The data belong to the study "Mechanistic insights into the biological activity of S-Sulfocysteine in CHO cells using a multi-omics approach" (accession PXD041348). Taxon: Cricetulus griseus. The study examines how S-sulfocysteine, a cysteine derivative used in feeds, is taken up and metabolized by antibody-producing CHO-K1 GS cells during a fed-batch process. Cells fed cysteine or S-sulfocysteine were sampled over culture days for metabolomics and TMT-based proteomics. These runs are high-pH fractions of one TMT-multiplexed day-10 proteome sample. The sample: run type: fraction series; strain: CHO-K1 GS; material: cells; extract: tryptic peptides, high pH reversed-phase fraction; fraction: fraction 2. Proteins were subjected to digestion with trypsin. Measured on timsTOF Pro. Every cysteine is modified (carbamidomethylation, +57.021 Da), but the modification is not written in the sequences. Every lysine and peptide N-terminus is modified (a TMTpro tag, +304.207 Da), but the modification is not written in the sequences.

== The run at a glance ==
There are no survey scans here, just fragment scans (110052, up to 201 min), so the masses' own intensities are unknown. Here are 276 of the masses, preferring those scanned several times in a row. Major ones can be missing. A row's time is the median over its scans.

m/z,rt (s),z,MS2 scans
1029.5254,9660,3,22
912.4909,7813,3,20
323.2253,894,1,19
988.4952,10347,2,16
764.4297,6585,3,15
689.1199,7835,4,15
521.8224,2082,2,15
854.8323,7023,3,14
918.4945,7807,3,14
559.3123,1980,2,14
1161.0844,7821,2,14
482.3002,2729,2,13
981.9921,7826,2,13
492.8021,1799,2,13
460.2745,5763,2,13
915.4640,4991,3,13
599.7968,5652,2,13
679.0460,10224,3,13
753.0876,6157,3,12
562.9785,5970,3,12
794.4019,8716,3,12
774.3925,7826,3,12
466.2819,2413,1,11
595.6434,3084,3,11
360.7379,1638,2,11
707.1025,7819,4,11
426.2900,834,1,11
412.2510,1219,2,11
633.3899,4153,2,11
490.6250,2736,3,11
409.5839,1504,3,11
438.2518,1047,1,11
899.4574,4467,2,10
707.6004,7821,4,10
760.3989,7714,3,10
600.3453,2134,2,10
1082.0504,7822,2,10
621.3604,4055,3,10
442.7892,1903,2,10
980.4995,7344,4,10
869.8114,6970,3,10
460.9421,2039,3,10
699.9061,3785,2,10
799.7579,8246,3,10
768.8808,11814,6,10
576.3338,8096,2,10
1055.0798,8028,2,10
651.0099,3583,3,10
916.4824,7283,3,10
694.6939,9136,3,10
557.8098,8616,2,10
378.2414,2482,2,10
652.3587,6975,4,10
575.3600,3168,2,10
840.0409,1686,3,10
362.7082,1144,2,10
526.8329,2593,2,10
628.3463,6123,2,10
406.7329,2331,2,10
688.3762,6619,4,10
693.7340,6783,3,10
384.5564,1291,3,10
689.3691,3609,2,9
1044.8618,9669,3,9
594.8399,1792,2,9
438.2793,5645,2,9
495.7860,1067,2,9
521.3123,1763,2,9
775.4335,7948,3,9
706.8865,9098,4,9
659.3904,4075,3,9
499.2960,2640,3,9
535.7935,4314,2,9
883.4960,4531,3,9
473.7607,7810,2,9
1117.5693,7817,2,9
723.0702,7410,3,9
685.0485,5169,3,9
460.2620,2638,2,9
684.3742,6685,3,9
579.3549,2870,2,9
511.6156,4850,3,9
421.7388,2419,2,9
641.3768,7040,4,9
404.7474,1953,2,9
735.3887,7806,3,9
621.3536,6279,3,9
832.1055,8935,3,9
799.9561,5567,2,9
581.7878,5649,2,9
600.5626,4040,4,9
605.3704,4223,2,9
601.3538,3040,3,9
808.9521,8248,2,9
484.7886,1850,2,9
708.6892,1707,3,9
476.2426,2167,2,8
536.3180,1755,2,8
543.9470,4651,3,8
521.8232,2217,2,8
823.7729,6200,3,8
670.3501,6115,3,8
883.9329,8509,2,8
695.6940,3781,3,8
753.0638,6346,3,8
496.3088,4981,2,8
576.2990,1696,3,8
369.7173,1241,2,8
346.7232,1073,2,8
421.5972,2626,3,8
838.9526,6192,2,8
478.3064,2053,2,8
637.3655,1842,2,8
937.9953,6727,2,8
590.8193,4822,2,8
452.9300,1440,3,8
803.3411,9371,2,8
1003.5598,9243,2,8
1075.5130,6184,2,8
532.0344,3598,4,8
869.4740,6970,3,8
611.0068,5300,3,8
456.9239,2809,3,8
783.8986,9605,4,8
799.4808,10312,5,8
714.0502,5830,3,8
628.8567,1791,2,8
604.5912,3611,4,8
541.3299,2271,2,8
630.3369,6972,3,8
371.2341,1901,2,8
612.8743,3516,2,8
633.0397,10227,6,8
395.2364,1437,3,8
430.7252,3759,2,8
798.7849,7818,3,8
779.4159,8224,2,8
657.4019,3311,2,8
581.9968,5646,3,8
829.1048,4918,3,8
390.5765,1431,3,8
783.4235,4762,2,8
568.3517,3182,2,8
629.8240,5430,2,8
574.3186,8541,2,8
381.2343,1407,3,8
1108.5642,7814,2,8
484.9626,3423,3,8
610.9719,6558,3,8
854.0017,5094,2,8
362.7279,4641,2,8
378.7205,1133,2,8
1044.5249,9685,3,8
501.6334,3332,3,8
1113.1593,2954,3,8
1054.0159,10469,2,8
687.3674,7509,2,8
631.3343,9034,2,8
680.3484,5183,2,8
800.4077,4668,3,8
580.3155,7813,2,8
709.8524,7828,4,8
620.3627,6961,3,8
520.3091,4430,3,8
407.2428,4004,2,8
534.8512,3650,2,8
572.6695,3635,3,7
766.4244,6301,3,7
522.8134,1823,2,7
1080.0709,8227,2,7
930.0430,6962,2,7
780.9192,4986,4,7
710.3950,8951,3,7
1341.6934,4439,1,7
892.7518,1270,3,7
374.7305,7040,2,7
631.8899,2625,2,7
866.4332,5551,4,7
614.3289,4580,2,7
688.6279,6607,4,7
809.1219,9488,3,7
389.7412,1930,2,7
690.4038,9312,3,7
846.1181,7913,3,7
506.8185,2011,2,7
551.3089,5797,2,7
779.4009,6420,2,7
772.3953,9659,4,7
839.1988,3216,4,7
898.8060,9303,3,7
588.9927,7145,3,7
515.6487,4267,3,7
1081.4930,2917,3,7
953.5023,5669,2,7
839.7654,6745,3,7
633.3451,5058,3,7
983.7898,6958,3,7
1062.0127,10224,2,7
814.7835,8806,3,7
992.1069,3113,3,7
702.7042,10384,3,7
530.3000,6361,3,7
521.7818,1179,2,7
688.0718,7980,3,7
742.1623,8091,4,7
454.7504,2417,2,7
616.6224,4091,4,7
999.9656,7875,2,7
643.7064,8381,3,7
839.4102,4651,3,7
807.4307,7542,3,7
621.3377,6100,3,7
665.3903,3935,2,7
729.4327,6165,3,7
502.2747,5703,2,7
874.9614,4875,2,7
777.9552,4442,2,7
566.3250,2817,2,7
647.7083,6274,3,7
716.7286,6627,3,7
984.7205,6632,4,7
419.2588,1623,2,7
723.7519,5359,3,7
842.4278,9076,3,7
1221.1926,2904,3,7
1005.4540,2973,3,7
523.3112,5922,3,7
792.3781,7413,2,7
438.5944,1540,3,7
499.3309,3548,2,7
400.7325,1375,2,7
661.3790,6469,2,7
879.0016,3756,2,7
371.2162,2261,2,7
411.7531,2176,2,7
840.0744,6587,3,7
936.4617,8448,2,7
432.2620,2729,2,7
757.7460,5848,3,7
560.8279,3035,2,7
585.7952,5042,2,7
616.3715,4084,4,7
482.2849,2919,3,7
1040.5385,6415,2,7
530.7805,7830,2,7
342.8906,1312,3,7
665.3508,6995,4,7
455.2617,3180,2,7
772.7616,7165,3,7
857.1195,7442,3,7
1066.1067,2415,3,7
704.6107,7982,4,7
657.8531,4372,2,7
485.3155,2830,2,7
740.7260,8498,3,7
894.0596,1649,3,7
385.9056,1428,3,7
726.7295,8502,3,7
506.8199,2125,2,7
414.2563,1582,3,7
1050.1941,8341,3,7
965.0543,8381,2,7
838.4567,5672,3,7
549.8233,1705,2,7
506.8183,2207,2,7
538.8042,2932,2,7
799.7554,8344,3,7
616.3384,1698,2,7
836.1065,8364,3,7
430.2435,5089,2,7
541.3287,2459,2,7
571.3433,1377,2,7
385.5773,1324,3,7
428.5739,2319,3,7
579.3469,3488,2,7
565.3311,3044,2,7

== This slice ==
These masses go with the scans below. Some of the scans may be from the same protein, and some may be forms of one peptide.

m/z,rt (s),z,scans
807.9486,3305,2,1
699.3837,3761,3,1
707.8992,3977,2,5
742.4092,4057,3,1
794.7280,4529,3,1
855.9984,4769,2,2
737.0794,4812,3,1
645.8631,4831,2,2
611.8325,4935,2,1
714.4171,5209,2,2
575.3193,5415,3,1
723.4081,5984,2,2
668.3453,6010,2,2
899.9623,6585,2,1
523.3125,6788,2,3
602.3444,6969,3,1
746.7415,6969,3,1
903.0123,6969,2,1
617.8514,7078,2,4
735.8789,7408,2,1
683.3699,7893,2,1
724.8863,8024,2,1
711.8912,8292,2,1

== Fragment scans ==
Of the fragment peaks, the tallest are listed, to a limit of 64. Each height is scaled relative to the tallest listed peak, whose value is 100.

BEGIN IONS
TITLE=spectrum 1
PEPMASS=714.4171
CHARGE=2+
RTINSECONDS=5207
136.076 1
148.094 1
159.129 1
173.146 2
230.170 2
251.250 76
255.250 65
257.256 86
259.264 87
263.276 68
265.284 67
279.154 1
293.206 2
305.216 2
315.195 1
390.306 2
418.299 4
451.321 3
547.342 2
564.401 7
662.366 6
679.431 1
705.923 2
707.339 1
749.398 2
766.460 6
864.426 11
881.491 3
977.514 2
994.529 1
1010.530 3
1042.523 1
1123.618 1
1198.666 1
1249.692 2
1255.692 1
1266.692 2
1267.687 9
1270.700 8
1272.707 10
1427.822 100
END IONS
Top hit: LEDSDLK
How sure: 90%
Alternatives: nothing close
Source protein: Endoplasmic reticulum chaperone BiP (HSPA5, G3I8R9)
Peak identities: 451.321 is y1 +K | 564.401 is y2 +L | 679.431 is y3 +D | 766.460 is y4 +S | 881.491 is y5 +D | 1010.530 is y6 +E | 418.299 is b1 +L | 547.342 is b2 +E | 662.366 is b3 +D | 749.398 is b4 +S | 864.426 is b5 +D | 977.514 is b6 +L | 390.306 is a1 | 1427.822 is parent | 305.216 is tag ion

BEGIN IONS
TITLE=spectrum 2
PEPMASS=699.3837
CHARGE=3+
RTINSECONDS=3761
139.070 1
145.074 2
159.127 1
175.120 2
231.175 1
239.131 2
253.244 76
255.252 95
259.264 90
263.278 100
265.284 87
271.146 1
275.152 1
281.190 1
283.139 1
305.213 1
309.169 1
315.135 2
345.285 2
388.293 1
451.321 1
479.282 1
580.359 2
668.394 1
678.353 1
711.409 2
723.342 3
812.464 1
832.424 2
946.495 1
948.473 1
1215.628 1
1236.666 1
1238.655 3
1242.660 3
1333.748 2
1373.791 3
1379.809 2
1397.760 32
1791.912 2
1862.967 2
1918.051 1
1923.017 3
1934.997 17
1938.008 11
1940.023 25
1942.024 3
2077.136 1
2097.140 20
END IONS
Top hit: SSEDKETMEK
How sure: 85%
Alternatives: nothing close
Source protein: Endoplasmic reticulum chaperone BiP (HSPA5, G3I8R9)
Peak identities: 451.321 is y1 +K | 580.359 is y2 +E | 711.409 is y3 +M | 812.464 is y4 +T | 1373.791 is y6 +KE | 479.282 is b2 +SS | 723.342 is b4 +ED | 305.213 is tag ion

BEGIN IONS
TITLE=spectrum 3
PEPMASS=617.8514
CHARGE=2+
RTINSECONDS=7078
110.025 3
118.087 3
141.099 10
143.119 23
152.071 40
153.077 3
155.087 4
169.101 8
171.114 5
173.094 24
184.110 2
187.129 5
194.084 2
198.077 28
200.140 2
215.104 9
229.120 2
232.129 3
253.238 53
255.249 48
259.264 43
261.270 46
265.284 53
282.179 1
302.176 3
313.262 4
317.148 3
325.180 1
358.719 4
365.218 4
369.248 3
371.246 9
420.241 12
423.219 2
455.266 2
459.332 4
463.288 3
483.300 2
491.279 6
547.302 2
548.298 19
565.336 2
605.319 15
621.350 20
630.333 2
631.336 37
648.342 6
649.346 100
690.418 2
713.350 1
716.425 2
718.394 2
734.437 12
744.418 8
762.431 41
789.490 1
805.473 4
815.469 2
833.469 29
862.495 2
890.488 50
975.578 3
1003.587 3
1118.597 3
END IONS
Top hit: DAGTIAGLNV
How sure: 99%
Alternatives: nothing close
Source protein: Endoplasmic reticulum chaperone BiP (HSPA5, G3I8R9) (or a close relative)
Peak identities: 118.087 is y1 +V | 232.129 is y2 +N | 744.418 is y8 | 815.469 is y9 +A | 420.241 is b1 +D | 491.279 is b2 +A | 548.298 is b3 +G | 649.346 is b4 +T | 762.431 is b5 +I | 833.469 is b6 +A | 890.488 is b7 +G | 215.104 is y2-NH3 | 631.336 is b4-H2O | 463.288 is a2 | 621.350 is a4 | 734.437 is a5 | 805.473 is a6 | 862.495 is a7

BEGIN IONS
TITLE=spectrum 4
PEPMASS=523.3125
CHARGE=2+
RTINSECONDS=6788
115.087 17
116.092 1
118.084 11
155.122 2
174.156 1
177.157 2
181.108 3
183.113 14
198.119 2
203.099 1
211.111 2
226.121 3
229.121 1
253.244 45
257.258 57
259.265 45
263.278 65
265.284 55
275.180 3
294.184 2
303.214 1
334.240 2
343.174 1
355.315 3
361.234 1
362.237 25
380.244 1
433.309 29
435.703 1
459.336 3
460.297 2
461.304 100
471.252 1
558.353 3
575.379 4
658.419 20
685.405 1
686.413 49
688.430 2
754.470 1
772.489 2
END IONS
Top hit: GVPQIEV
How sure: 95%
Alternatives: nothing close
Source protein: Endoplasmic reticulum chaperone BiP (HSPA5, G3I8R9) (or a close relative)
Peak identities: 118.084 is y1 +V | 362.237 is b1 +G | 461.304 is b2 +V | 558.353 is b3 +P | 686.413 is b4 +Q | 229.121 is y2-H2O | 471.252 is y4-NH3 | 334.240 is a1 | 433.309 is a2 | 658.419 is a4

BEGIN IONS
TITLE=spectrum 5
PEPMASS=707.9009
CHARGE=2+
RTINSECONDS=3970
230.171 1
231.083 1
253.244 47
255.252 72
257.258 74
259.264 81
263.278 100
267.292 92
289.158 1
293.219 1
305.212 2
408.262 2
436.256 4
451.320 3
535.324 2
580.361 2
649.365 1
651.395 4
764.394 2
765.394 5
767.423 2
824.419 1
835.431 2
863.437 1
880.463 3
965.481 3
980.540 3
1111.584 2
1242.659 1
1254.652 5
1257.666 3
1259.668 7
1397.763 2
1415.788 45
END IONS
Top hit: MVNDAEK
How sure: 90%
Alternatives: nothing close
Source protein: Endoplasmic reticulum chaperone BiP (HSPA5, G3I8R9)
Peak identities: 451.320 is y1 +K | 580.361 is y2 +E | 651.395 is y3 +A | 880.463 is y5 +ND | 436.256 is b1 +M | 535.324 is b2 +V | 649.365 is b3 +N | 764.394 is b4 +D | 835.431 is b5 +A | 863.437 is y5-NH3 | 408.262 is a1 | 305.212 is tag ion

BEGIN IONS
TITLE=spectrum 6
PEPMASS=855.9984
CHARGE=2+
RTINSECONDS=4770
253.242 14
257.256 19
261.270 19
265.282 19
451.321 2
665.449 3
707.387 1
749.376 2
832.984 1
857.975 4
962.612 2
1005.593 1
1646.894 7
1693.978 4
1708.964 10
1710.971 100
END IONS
Top hit: SDNQPTVTIK
How sure: 80%
Alternatives: nothing close
Source protein: Endoplasmic reticulum chaperone BiP (HSPA5, G3I8R9), if the peptide is right
Peak identities: 451.321 is y1 +K | 665.449 is y3 +TI | 962.612 is y6 +PTV | 749.376 is b4

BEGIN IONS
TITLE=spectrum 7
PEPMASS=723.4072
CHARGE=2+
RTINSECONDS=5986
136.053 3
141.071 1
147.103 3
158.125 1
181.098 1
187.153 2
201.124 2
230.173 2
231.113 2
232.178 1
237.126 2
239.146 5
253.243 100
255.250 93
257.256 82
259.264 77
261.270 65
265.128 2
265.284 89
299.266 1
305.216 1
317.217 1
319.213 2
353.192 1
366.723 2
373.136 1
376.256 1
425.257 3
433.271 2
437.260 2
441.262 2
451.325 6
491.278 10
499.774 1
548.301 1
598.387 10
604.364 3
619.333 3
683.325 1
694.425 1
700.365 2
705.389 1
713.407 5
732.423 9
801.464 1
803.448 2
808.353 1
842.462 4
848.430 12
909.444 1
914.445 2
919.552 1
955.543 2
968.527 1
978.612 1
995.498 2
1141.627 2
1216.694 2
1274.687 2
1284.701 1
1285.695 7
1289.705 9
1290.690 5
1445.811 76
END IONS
Top hit: ADIEDFK
How sure: 85%
Alternatives: nothing close
Source protein: Endoplasmic reticulum chaperone BiP (HSPA5, G3I8R9)
Peak identities: 451.325 is y1 +K | 598.387 is y2 +F | 713.407 is y3 +D | 842.462 is y4 +E | 955.543 is y5 +I | 376.256 is b1 +A | 491.278 is b2 +D | 604.364 is b3 +I | 848.430 is b5 +ED | 995.498 is b6 +F | 1445.811 is parent | 305.216 is tag ion

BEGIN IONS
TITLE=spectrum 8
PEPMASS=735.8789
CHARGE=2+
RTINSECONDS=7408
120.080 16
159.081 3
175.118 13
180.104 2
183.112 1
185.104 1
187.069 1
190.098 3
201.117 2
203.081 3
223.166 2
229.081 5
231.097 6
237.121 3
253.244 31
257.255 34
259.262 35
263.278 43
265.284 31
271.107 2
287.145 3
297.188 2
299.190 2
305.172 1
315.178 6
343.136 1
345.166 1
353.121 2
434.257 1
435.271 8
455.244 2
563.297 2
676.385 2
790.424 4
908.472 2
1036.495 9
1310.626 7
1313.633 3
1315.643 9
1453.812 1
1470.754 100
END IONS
Top hit: EELNMDLFR
How sure: 80%
Alternatives: nothing close
Source protein: Endoplasmic reticulum chaperone BiP (HSPA5, G3I8R9), if the peptide is right
Peak identities: 175.118 is y1 +R | 435.271 is y3 +LF | 908.472 is y7 | 434.257 is b1 +E | 563.297 is b2 +E | 676.385 is b3 +L | 790.424 is b4 +N | 1036.495 is b6 +MD | 1470.754 is parent | 120.080 is imm(F)

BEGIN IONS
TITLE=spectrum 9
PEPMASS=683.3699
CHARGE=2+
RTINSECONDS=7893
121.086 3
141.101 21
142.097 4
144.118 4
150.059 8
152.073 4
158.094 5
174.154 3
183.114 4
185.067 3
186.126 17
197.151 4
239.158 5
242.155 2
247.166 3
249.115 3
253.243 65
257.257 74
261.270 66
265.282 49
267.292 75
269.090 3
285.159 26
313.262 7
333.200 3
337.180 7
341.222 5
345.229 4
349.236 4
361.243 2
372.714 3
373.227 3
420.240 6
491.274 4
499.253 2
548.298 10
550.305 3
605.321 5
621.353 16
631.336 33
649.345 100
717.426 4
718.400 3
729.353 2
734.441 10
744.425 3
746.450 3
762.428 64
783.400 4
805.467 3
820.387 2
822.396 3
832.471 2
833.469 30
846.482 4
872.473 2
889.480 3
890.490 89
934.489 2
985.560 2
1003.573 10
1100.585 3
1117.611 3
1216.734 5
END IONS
Against scan 3, this peptide measures about 131.04 Da heavier. The peaks in common include scan 3's b1, b2, b3, b4, b5, b6 and b7.
Top hit: DAGTIAGLNVM
How sure: 99%
Alternatives: nothing close
Source protein: Endoplasmic reticulum chaperone BiP (HSPA5, G3I8R9)
Peak identities: 150.059 is y1 +M | 420.240 is b1 +D | 491.274 is b2 +A | 548.298 is b3 +G | 649.345 is b4 +T | 762.428 is b5 +I | 833.469 is b6 +A | 890.490 is b7 +G | 1003.573 is b8 +L | 1117.611 is b9 +N | 631.336 is b4-H2O | 744.425 is b5-H2O | 872.473 is b7-H2O | 985.560 is b8-H2O | 1100.585 is b9-NH3 | 621.353 is a4 | 805.467 is a6

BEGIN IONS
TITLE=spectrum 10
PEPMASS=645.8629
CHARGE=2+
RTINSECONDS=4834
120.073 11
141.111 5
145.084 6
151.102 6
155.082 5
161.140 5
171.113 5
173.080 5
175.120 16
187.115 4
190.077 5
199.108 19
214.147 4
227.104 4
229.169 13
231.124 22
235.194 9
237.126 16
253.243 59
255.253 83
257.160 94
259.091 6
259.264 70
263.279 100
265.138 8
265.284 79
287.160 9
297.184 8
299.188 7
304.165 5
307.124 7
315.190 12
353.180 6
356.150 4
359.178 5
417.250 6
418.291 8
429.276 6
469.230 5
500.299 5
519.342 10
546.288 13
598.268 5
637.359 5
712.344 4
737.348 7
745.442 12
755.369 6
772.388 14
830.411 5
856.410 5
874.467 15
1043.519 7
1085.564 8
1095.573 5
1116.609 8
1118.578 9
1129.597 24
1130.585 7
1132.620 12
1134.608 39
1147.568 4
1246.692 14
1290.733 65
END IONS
Top hit: LTPEEIER
How sure: 90%
Alternatives: nothing close
Source protein: Endoplasmic reticulum chaperone BiP (HSPA5, G3I8R9)
Peak identities: 175.120 is y1 +R | 304.165 is y2 +E | 417.250 is y3 +I | 546.288 is y4 +E | 772.388 is y6 +PE | 418.291 is b1 +L | 519.342 is b2 +T | 745.442 is b4 +PE | 874.467 is b5 +E | 1116.609 is b7 +IE | 265.138 is y4-NH3^2 | 755.369 is y6-NH3 | 856.410 is y7-NH3 | 637.359 is parent-NH3^2

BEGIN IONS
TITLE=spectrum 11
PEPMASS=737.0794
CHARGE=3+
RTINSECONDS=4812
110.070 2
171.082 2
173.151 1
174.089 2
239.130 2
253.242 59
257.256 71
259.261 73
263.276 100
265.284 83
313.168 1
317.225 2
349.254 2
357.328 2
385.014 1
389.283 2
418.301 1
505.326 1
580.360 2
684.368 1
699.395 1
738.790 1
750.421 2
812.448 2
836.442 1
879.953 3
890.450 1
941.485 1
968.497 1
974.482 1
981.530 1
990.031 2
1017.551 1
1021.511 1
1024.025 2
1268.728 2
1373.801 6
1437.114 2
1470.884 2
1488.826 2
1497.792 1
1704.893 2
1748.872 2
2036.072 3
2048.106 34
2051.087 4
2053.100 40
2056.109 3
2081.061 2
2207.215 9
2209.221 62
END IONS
Against scan 2, this peptide measures about 113.09 Da heavier. The peaks in common include that scan's y2, y4 and y6. Moved by the same mass: that scan's b4 to 836.442 (b5 here).
Top hit: LSSEDKETMEK
How sure: 90%
Alternatives: nothing close
Source protein: Endoplasmic reticulum chaperone BiP (HSPA5, G3I8R9)
Peak identities: 580.360 is y2 +EK | 812.448 is y4 +TM | 941.485 is y5 +E | 1373.801 is y6 +K | 1488.826 is y7 +D | 1704.893 is y9 +SE | 418.301 is b1 +L | 505.326 is b2 +S | 836.442 is b5 +SED | 1268.728 is b6 +K | 699.395 is b7^2 +E | 879.953 is b10^2 +TME | 2209.221 is parent

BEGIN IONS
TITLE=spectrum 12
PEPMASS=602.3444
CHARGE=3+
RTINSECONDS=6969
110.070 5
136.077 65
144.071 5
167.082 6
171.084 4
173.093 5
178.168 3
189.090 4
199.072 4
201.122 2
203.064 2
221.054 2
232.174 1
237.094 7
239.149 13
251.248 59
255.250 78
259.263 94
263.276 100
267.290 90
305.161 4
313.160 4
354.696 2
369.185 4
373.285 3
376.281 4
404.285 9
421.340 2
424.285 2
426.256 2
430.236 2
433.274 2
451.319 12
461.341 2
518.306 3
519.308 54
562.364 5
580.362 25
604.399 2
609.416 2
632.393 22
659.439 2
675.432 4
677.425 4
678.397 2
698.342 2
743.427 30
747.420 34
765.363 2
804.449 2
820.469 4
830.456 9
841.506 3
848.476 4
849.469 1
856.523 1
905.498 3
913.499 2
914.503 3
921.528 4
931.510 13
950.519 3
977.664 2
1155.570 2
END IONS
Top hit: VDIDTTLYEK
How sure: 99%
Alternatives: nothing close
Source protein: Anoctamin (Ano10, A0A9J7GW01)
Peak identities: 451.319 is y1 +K | 580.362 is y2 +E | 743.427 is y3 +Y | 856.523 is y4 +L | 404.285 is b1 +V | 519.308 is b2 +D | 632.393 is b3 +I | 747.420 is b4 +D | 848.476 is b5 +T | 830.456 is b5-H2O | 931.510 is b6-H2O | 376.281 is a1 | 604.399 is a3 | 820.469 is a5 | 136.077 is imm(Y)

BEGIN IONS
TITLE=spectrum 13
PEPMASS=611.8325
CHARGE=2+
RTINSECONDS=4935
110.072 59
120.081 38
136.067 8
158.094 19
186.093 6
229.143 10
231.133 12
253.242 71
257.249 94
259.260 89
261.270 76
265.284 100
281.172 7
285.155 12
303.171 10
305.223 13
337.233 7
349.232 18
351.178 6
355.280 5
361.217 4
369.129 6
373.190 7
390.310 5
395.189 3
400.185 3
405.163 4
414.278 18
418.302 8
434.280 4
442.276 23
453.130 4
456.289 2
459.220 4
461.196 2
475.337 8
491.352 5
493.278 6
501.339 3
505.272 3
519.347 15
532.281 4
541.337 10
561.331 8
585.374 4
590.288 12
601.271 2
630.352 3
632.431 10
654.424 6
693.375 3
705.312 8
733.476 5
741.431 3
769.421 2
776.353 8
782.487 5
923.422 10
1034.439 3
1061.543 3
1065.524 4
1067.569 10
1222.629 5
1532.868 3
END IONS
Top hit: none found

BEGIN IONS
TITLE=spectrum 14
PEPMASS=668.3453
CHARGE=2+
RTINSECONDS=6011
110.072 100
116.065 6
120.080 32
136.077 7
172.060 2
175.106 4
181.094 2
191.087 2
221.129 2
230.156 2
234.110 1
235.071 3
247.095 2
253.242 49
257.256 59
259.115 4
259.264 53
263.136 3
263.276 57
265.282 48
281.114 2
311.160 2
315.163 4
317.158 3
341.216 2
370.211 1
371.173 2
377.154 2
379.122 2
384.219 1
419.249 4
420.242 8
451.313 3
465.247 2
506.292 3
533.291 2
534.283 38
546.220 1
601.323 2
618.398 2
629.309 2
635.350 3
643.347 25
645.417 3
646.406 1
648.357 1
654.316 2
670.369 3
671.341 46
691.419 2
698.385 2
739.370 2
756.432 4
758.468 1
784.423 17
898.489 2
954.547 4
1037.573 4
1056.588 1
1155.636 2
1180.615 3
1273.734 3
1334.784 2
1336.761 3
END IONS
Top hit: DNHLLGTFD
How sure: 98%
Alternatives: nothing close
Source protein: Endoplasmic reticulum chaperone BiP (HSPA5, G3I8R9)
Peak identities: 281.114 is y2 +FD | 420.242 is b1 +D | 534.283 is b2 +N | 671.341 is b3 +H | 784.423 is b4 +L | 954.547 is b6 +LG | 654.316 is b3-NH3 | 1037.573 is b7-H2O | 506.292 is a2 | 643.347 is a3 | 756.432 is a4 | 110.072 is imm(H) | 120.080 is imm(F)

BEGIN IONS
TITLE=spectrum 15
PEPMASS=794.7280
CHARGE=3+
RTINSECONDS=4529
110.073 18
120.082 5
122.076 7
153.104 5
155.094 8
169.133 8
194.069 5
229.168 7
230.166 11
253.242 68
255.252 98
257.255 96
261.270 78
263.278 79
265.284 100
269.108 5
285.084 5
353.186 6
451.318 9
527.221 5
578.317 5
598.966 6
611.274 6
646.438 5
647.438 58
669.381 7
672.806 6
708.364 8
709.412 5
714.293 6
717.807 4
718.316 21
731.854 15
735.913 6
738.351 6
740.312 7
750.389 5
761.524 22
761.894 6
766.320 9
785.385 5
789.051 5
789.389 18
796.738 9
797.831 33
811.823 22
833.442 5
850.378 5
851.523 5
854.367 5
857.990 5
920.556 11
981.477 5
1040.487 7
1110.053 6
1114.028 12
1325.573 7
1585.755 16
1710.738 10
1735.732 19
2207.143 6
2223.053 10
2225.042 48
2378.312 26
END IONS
Top hit: DSTVCNNDDHCLPVK
How sure: 90%
Alternatives: nothing close
Source protein: Constitutive coactivator of PPAR-gamma-like protein 2 isoform X2 (Fam120c, A0A8C2QIH9)
Peak identities: 451.318 is y1 +K | 647.438 is y3 +PV | 920.556 is y5 +CL | 981.477 is b6 | 1325.573 is b9 +NDD | 811.823 is b11^2 +HC | 1735.732 is b12 +L | 578.317 is y7-NH3^2 | 789.051 is parent-NH3^3 | 110.073 is imm(H)

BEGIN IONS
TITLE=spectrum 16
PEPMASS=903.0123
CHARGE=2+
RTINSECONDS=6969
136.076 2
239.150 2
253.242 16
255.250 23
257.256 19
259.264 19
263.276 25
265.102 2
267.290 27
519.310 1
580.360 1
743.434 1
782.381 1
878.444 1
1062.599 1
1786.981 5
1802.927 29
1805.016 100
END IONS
The same neutral mass as scan 12, in a different charge state and at about the same time. The peaks in common include scan 12's b2, y2 and y3.
Top hit: VDIDTTLYEK
How sure: 90%
Alternatives: nothing close
Source protein: Anoctamin (Ano10, A0A9J7GW01)
Peak identities: 580.360 is y2 +EK | 743.434 is y3 +Y | 519.310 is b2 +VD | 1062.599 is b7 | 1805.016 is parent | 136.076 is imm(Y)

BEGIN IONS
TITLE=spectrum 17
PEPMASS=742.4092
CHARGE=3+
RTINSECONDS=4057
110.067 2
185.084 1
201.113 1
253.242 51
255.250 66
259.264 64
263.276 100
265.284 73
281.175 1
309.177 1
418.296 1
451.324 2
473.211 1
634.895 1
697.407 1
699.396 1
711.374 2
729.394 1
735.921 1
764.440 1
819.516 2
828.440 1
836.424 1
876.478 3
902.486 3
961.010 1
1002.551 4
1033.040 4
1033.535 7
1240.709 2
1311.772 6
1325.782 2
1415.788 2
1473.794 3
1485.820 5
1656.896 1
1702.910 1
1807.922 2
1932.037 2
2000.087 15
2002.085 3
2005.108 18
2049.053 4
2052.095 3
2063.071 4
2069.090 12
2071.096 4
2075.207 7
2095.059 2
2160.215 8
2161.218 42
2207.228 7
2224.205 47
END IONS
Compared with scan 11, this peptide measures about 15.99 Da heavier. Recurring here: that scan's b1, b5 and b7^2. Shifted by that mass: that scan's y4 to 828.440.
Top hit: LSSEDKETM(ox)EK
How sure: 90%
Alternatives: nothing close
Source protein: Endoplasmic reticulum chaperone BiP (HSPA5, G3I8R9)
Peak identities: 451.324 is y1 +K | 828.440 is y4 +TM(ox)E | 1807.922 is y10 | 418.296 is b1 +L | 836.424 is b5 | 699.396 is b7^2 +KE | 764.440 is y4-CH4SO | 1325.782 is y6-CH4SO | 1656.896 is y9-CH4SO | 1702.910 is y9-H2O

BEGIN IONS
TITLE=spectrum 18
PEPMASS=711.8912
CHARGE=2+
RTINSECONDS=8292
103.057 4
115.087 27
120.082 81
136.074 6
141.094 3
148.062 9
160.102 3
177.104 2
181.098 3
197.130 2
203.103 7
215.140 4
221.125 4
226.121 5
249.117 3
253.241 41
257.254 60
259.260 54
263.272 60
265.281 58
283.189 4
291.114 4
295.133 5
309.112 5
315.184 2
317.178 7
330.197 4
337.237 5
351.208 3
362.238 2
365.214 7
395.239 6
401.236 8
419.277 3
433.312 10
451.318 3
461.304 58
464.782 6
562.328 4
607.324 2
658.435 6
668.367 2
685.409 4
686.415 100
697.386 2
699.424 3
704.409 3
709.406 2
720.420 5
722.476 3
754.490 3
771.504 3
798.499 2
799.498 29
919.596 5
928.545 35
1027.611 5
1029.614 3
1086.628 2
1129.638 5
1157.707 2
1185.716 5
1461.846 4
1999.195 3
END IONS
Relative to scan 4, this peptide measures about 377.16 Da heavier. The peaks in common include that scan's b1, b2 and b4.
Top hit: GVPQIEVTFE
How sure: 99%
Alternatives: nothing close
Source protein: Endoplasmic reticulum chaperone BiP (HSPA5, G3I8R9)
Peak identities: 148.062 is y1 +E | 295.133 is y2 +F | 362.238 is b1 +G | 461.304 is b2 +V | 686.415 is b4 +PQ | 799.498 is b5 +I | 928.545 is b6 +E | 1027.611 is b7 +V | 433.312 is a2 | 771.504 is a5 | 197.130 is int. VP | 226.121 is int. PQ | 668.367 is int. PQIEVT | 120.082 is imm(F)

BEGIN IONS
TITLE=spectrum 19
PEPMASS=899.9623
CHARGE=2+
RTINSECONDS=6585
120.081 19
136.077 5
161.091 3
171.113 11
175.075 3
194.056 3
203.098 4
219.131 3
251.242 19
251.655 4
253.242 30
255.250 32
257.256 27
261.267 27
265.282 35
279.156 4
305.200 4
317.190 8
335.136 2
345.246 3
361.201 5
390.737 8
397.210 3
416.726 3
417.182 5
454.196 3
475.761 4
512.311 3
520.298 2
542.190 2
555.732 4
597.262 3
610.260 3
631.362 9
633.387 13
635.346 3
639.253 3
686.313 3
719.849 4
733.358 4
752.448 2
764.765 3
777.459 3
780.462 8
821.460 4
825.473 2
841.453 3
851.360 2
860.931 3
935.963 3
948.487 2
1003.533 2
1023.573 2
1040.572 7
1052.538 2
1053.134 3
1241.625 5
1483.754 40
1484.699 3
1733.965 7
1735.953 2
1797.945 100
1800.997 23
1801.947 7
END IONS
Top hit: SQIFSTASDNQPTV
How sure: 35%
Alternatives: nothing close
Source protein: Endoplasmic reticulum chaperone BiP (HSPA5, G3I8R9), if the peptide is right
Peak identities: 219.131 is y2 +TV | 520.298 is b2 +SQ | 633.387 is b3 +I | 780.462 is b4 +F | 1241.625 is b9 | 1483.754 is b11 +NQ | 120.081 is imm(F)

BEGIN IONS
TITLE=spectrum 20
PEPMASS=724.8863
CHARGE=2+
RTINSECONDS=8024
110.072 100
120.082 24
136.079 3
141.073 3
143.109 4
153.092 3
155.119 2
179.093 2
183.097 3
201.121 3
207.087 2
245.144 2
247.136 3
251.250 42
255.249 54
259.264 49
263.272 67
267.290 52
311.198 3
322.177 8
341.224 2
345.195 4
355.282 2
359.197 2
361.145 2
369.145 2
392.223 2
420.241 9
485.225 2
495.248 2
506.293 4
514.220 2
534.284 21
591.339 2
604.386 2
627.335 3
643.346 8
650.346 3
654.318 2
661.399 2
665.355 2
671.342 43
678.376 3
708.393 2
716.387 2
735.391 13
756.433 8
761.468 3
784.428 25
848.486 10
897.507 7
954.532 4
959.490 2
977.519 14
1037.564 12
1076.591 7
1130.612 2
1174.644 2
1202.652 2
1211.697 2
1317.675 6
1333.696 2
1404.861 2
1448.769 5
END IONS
Relative to scan 14, the neutral mass is about 113.08 Da heavier. Shared peaks include scan 14's b1, b2, b3, b4 and b6.
Top hit: DNHLLGTFDL
How sure: 99%
Alternatives: nothing close
Source protein: Endoplasmic reticulum chaperone BiP (HSPA5, G3I8R9)
Peak identities: 495.248 is y4 | 665.355 is y6 +LG | 420.241 is b1 +D | 534.284 is b2 +N | 671.342 is b3 +H | 784.428 is b4 +L | 897.507 is b5 +L | 954.532 is b6 +G | 1202.652 is b8 +TF | 1317.675 is b9 +D | 654.318 is b3-NH3 | 1037.564 is b7-H2O | 506.293 is a2 | 643.346 is a3 | 756.433 is a4 | 1448.769 is parent | 110.072 is imm(H) | 120.082 is imm(F)

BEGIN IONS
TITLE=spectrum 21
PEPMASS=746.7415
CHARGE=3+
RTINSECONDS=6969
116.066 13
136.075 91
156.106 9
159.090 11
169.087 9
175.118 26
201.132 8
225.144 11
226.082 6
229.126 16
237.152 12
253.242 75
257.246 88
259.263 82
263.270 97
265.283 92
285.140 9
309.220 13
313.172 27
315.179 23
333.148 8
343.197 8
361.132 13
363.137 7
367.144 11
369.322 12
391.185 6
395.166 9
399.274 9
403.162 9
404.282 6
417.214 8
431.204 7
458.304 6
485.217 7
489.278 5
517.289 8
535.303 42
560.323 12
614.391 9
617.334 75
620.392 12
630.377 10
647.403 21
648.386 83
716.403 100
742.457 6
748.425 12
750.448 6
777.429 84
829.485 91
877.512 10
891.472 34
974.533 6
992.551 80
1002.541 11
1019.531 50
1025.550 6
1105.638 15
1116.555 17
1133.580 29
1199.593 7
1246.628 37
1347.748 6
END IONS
Top hit: ETIENQNLYLVGASNIR
How sure: 99%
Alternatives: nothing close
Source protein: Anoctamin (Ano10, A0A9J7GW01)
Peak identities: 175.118 is y1 +R | 489.278 is y4 +SNI | 617.334 is y6 +GA | 716.403 is y7 +V | 829.485 is y8 +L | 992.551 is y9 +Y | 1105.638 is y10 +L | 1347.748 is y12 +QN | 535.303 is b2 +ET | 648.386 is b3 +I | 777.429 is b4 +E | 891.472 is b5 +N | 1019.531 is b6 +Q | 1133.580 is b7 +N | 974.533 is y9-H2O | 517.289 is b2-H2O | 630.377 is b3-H2O | 1116.555 is b7-NH3 | 620.392 is a3 | 136.075 is imm(Y)
Looks chimeric with: VVSGMVNCNDDQGVLLGR/3 at m/z 746.38, with 458.304 is y4 | 647.403 is b4 | 742.457 is y7 | 877.512 is b6

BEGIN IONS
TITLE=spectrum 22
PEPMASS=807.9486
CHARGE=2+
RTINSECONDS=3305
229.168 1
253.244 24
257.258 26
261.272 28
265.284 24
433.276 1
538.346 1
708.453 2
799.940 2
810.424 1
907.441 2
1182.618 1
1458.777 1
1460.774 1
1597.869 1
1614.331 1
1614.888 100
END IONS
Top hit: QQGSSDGISK
How sure: 90%
Alternatives: nothing close
Source protein: Constitutive coactivator of PPAR-gamma-like protein 2 isoform X2 (Fam120c, A0A8C2QIH9)
Peak identities: 538.346 is y2 +SK | 708.453 is y4 +GI | 1182.618 is y9 | 433.276 is b1 +Q | 907.441 is b6 | 1614.888 is parent

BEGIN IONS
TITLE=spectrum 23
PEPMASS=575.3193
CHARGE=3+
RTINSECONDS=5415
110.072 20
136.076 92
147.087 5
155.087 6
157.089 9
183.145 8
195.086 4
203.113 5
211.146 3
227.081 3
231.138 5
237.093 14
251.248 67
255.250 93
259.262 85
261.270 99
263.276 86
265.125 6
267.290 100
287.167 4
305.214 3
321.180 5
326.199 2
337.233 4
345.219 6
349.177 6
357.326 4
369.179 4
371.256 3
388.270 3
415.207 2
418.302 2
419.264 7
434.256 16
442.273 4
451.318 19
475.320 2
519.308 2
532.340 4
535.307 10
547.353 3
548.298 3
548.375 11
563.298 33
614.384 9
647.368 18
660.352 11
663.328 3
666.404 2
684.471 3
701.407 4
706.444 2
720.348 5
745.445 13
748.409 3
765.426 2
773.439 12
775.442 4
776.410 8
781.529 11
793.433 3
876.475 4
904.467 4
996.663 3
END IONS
Top hit: EEPLYSSYK
How sure: 99%
Alternatives: nothing close
Source protein: Anoctamin (Ano10, A0A9J7GW01)
Peak identities: 451.318 is y1 +K | 614.384 is y2 +Y | 701.407 is y3 +S | 434.256 is b1 +E | 563.298 is b2 +E | 660.352 is b3 +P | 773.439 is b4 +L | 535.307 is a2 | 745.445 is a4 | 136.076 is imm(Y) | 305.214 is tag ion
Looks chimeric with: NLDEQLSAPK/3 at m/z 575.00, with 532.340 is b2 | 548.375 is y2 | 647.368 is b3 | 706.444 is y4 | 776.410 is b4 | 904.467 is b5

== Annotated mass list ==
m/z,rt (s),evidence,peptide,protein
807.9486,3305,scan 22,QQGSSDGISK,Fam120c
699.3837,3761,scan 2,SSEDKETMEK,HSPA5
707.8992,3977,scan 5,MVNDAEK,HSPA5
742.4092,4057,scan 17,LSSEDKETM(ox)EK,HSPA5
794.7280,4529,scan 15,DSTVCNNDDHCLPVK,Fam120c
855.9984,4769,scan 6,SDNQPTVTIK (uncertain),"HSPA5, if the peptide is right"
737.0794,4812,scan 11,LSSEDKETMEK,HSPA5
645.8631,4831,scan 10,LTPEEIER,HSPA5
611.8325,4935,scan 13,no label,-
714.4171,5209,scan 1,LEDSDLK,HSPA5
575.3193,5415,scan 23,EEPLYSSYK,Ano10
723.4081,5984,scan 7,ADIEDFK,HSPA5
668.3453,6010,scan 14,DNHLLGTFD,HSPA5
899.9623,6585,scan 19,SQIFSTASDNQPTV (only a guess),"HSPA5, if the peptide is right"
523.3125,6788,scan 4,GVPQIEV,HSPA5 (or a close relative)
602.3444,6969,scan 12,VDIDTTLYEK,Ano10
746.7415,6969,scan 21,ETIENQNLYLVGASNIR,Ano10
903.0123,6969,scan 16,VDIDTTLYEK,Ano10
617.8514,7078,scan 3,DAGTIAGLNV,HSPA5 (or a close relative)
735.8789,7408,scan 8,EELNMDLFR (uncertain),"HSPA5, if the peptide is right"
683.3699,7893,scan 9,DAGTIAGLNVM,HSPA5
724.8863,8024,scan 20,DNHLLGTFDL,HSPA5
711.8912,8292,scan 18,GVPQIEVTFE,HSPA5

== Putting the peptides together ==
- Scans 1, 2, 3, 4, 5, 7, 9, 10, 11, 14, 17, 18 and 20: 12 peptides of Endoplasmic reticulum chaperone BiP (HSPA5, G3I8R9). These scans cover residues 186-196, 346-352, 475-484, 493-502, 533-547, 586-596 and 611-617 of its 654 residues. 2 of the peptides could also come from a close relative. Scans 6, 8 and 19 may belong here too.
- Scans 12, 16, 21 and 23: 3 peptides of Anoctamin (Ano10, A0A9J7GW01). These scans cover residues 74-90, 313-321 and 484-493 of its 777 residues.
- Scans 15 and 22: 2 peptides of Constitutive coactivator of PPAR-gamma-like protein 2 isoform X2 (Fam120c, A0A8C2QIH9). These scans cover residues 1006-1015 and 1055-1069 of its 1090 residues.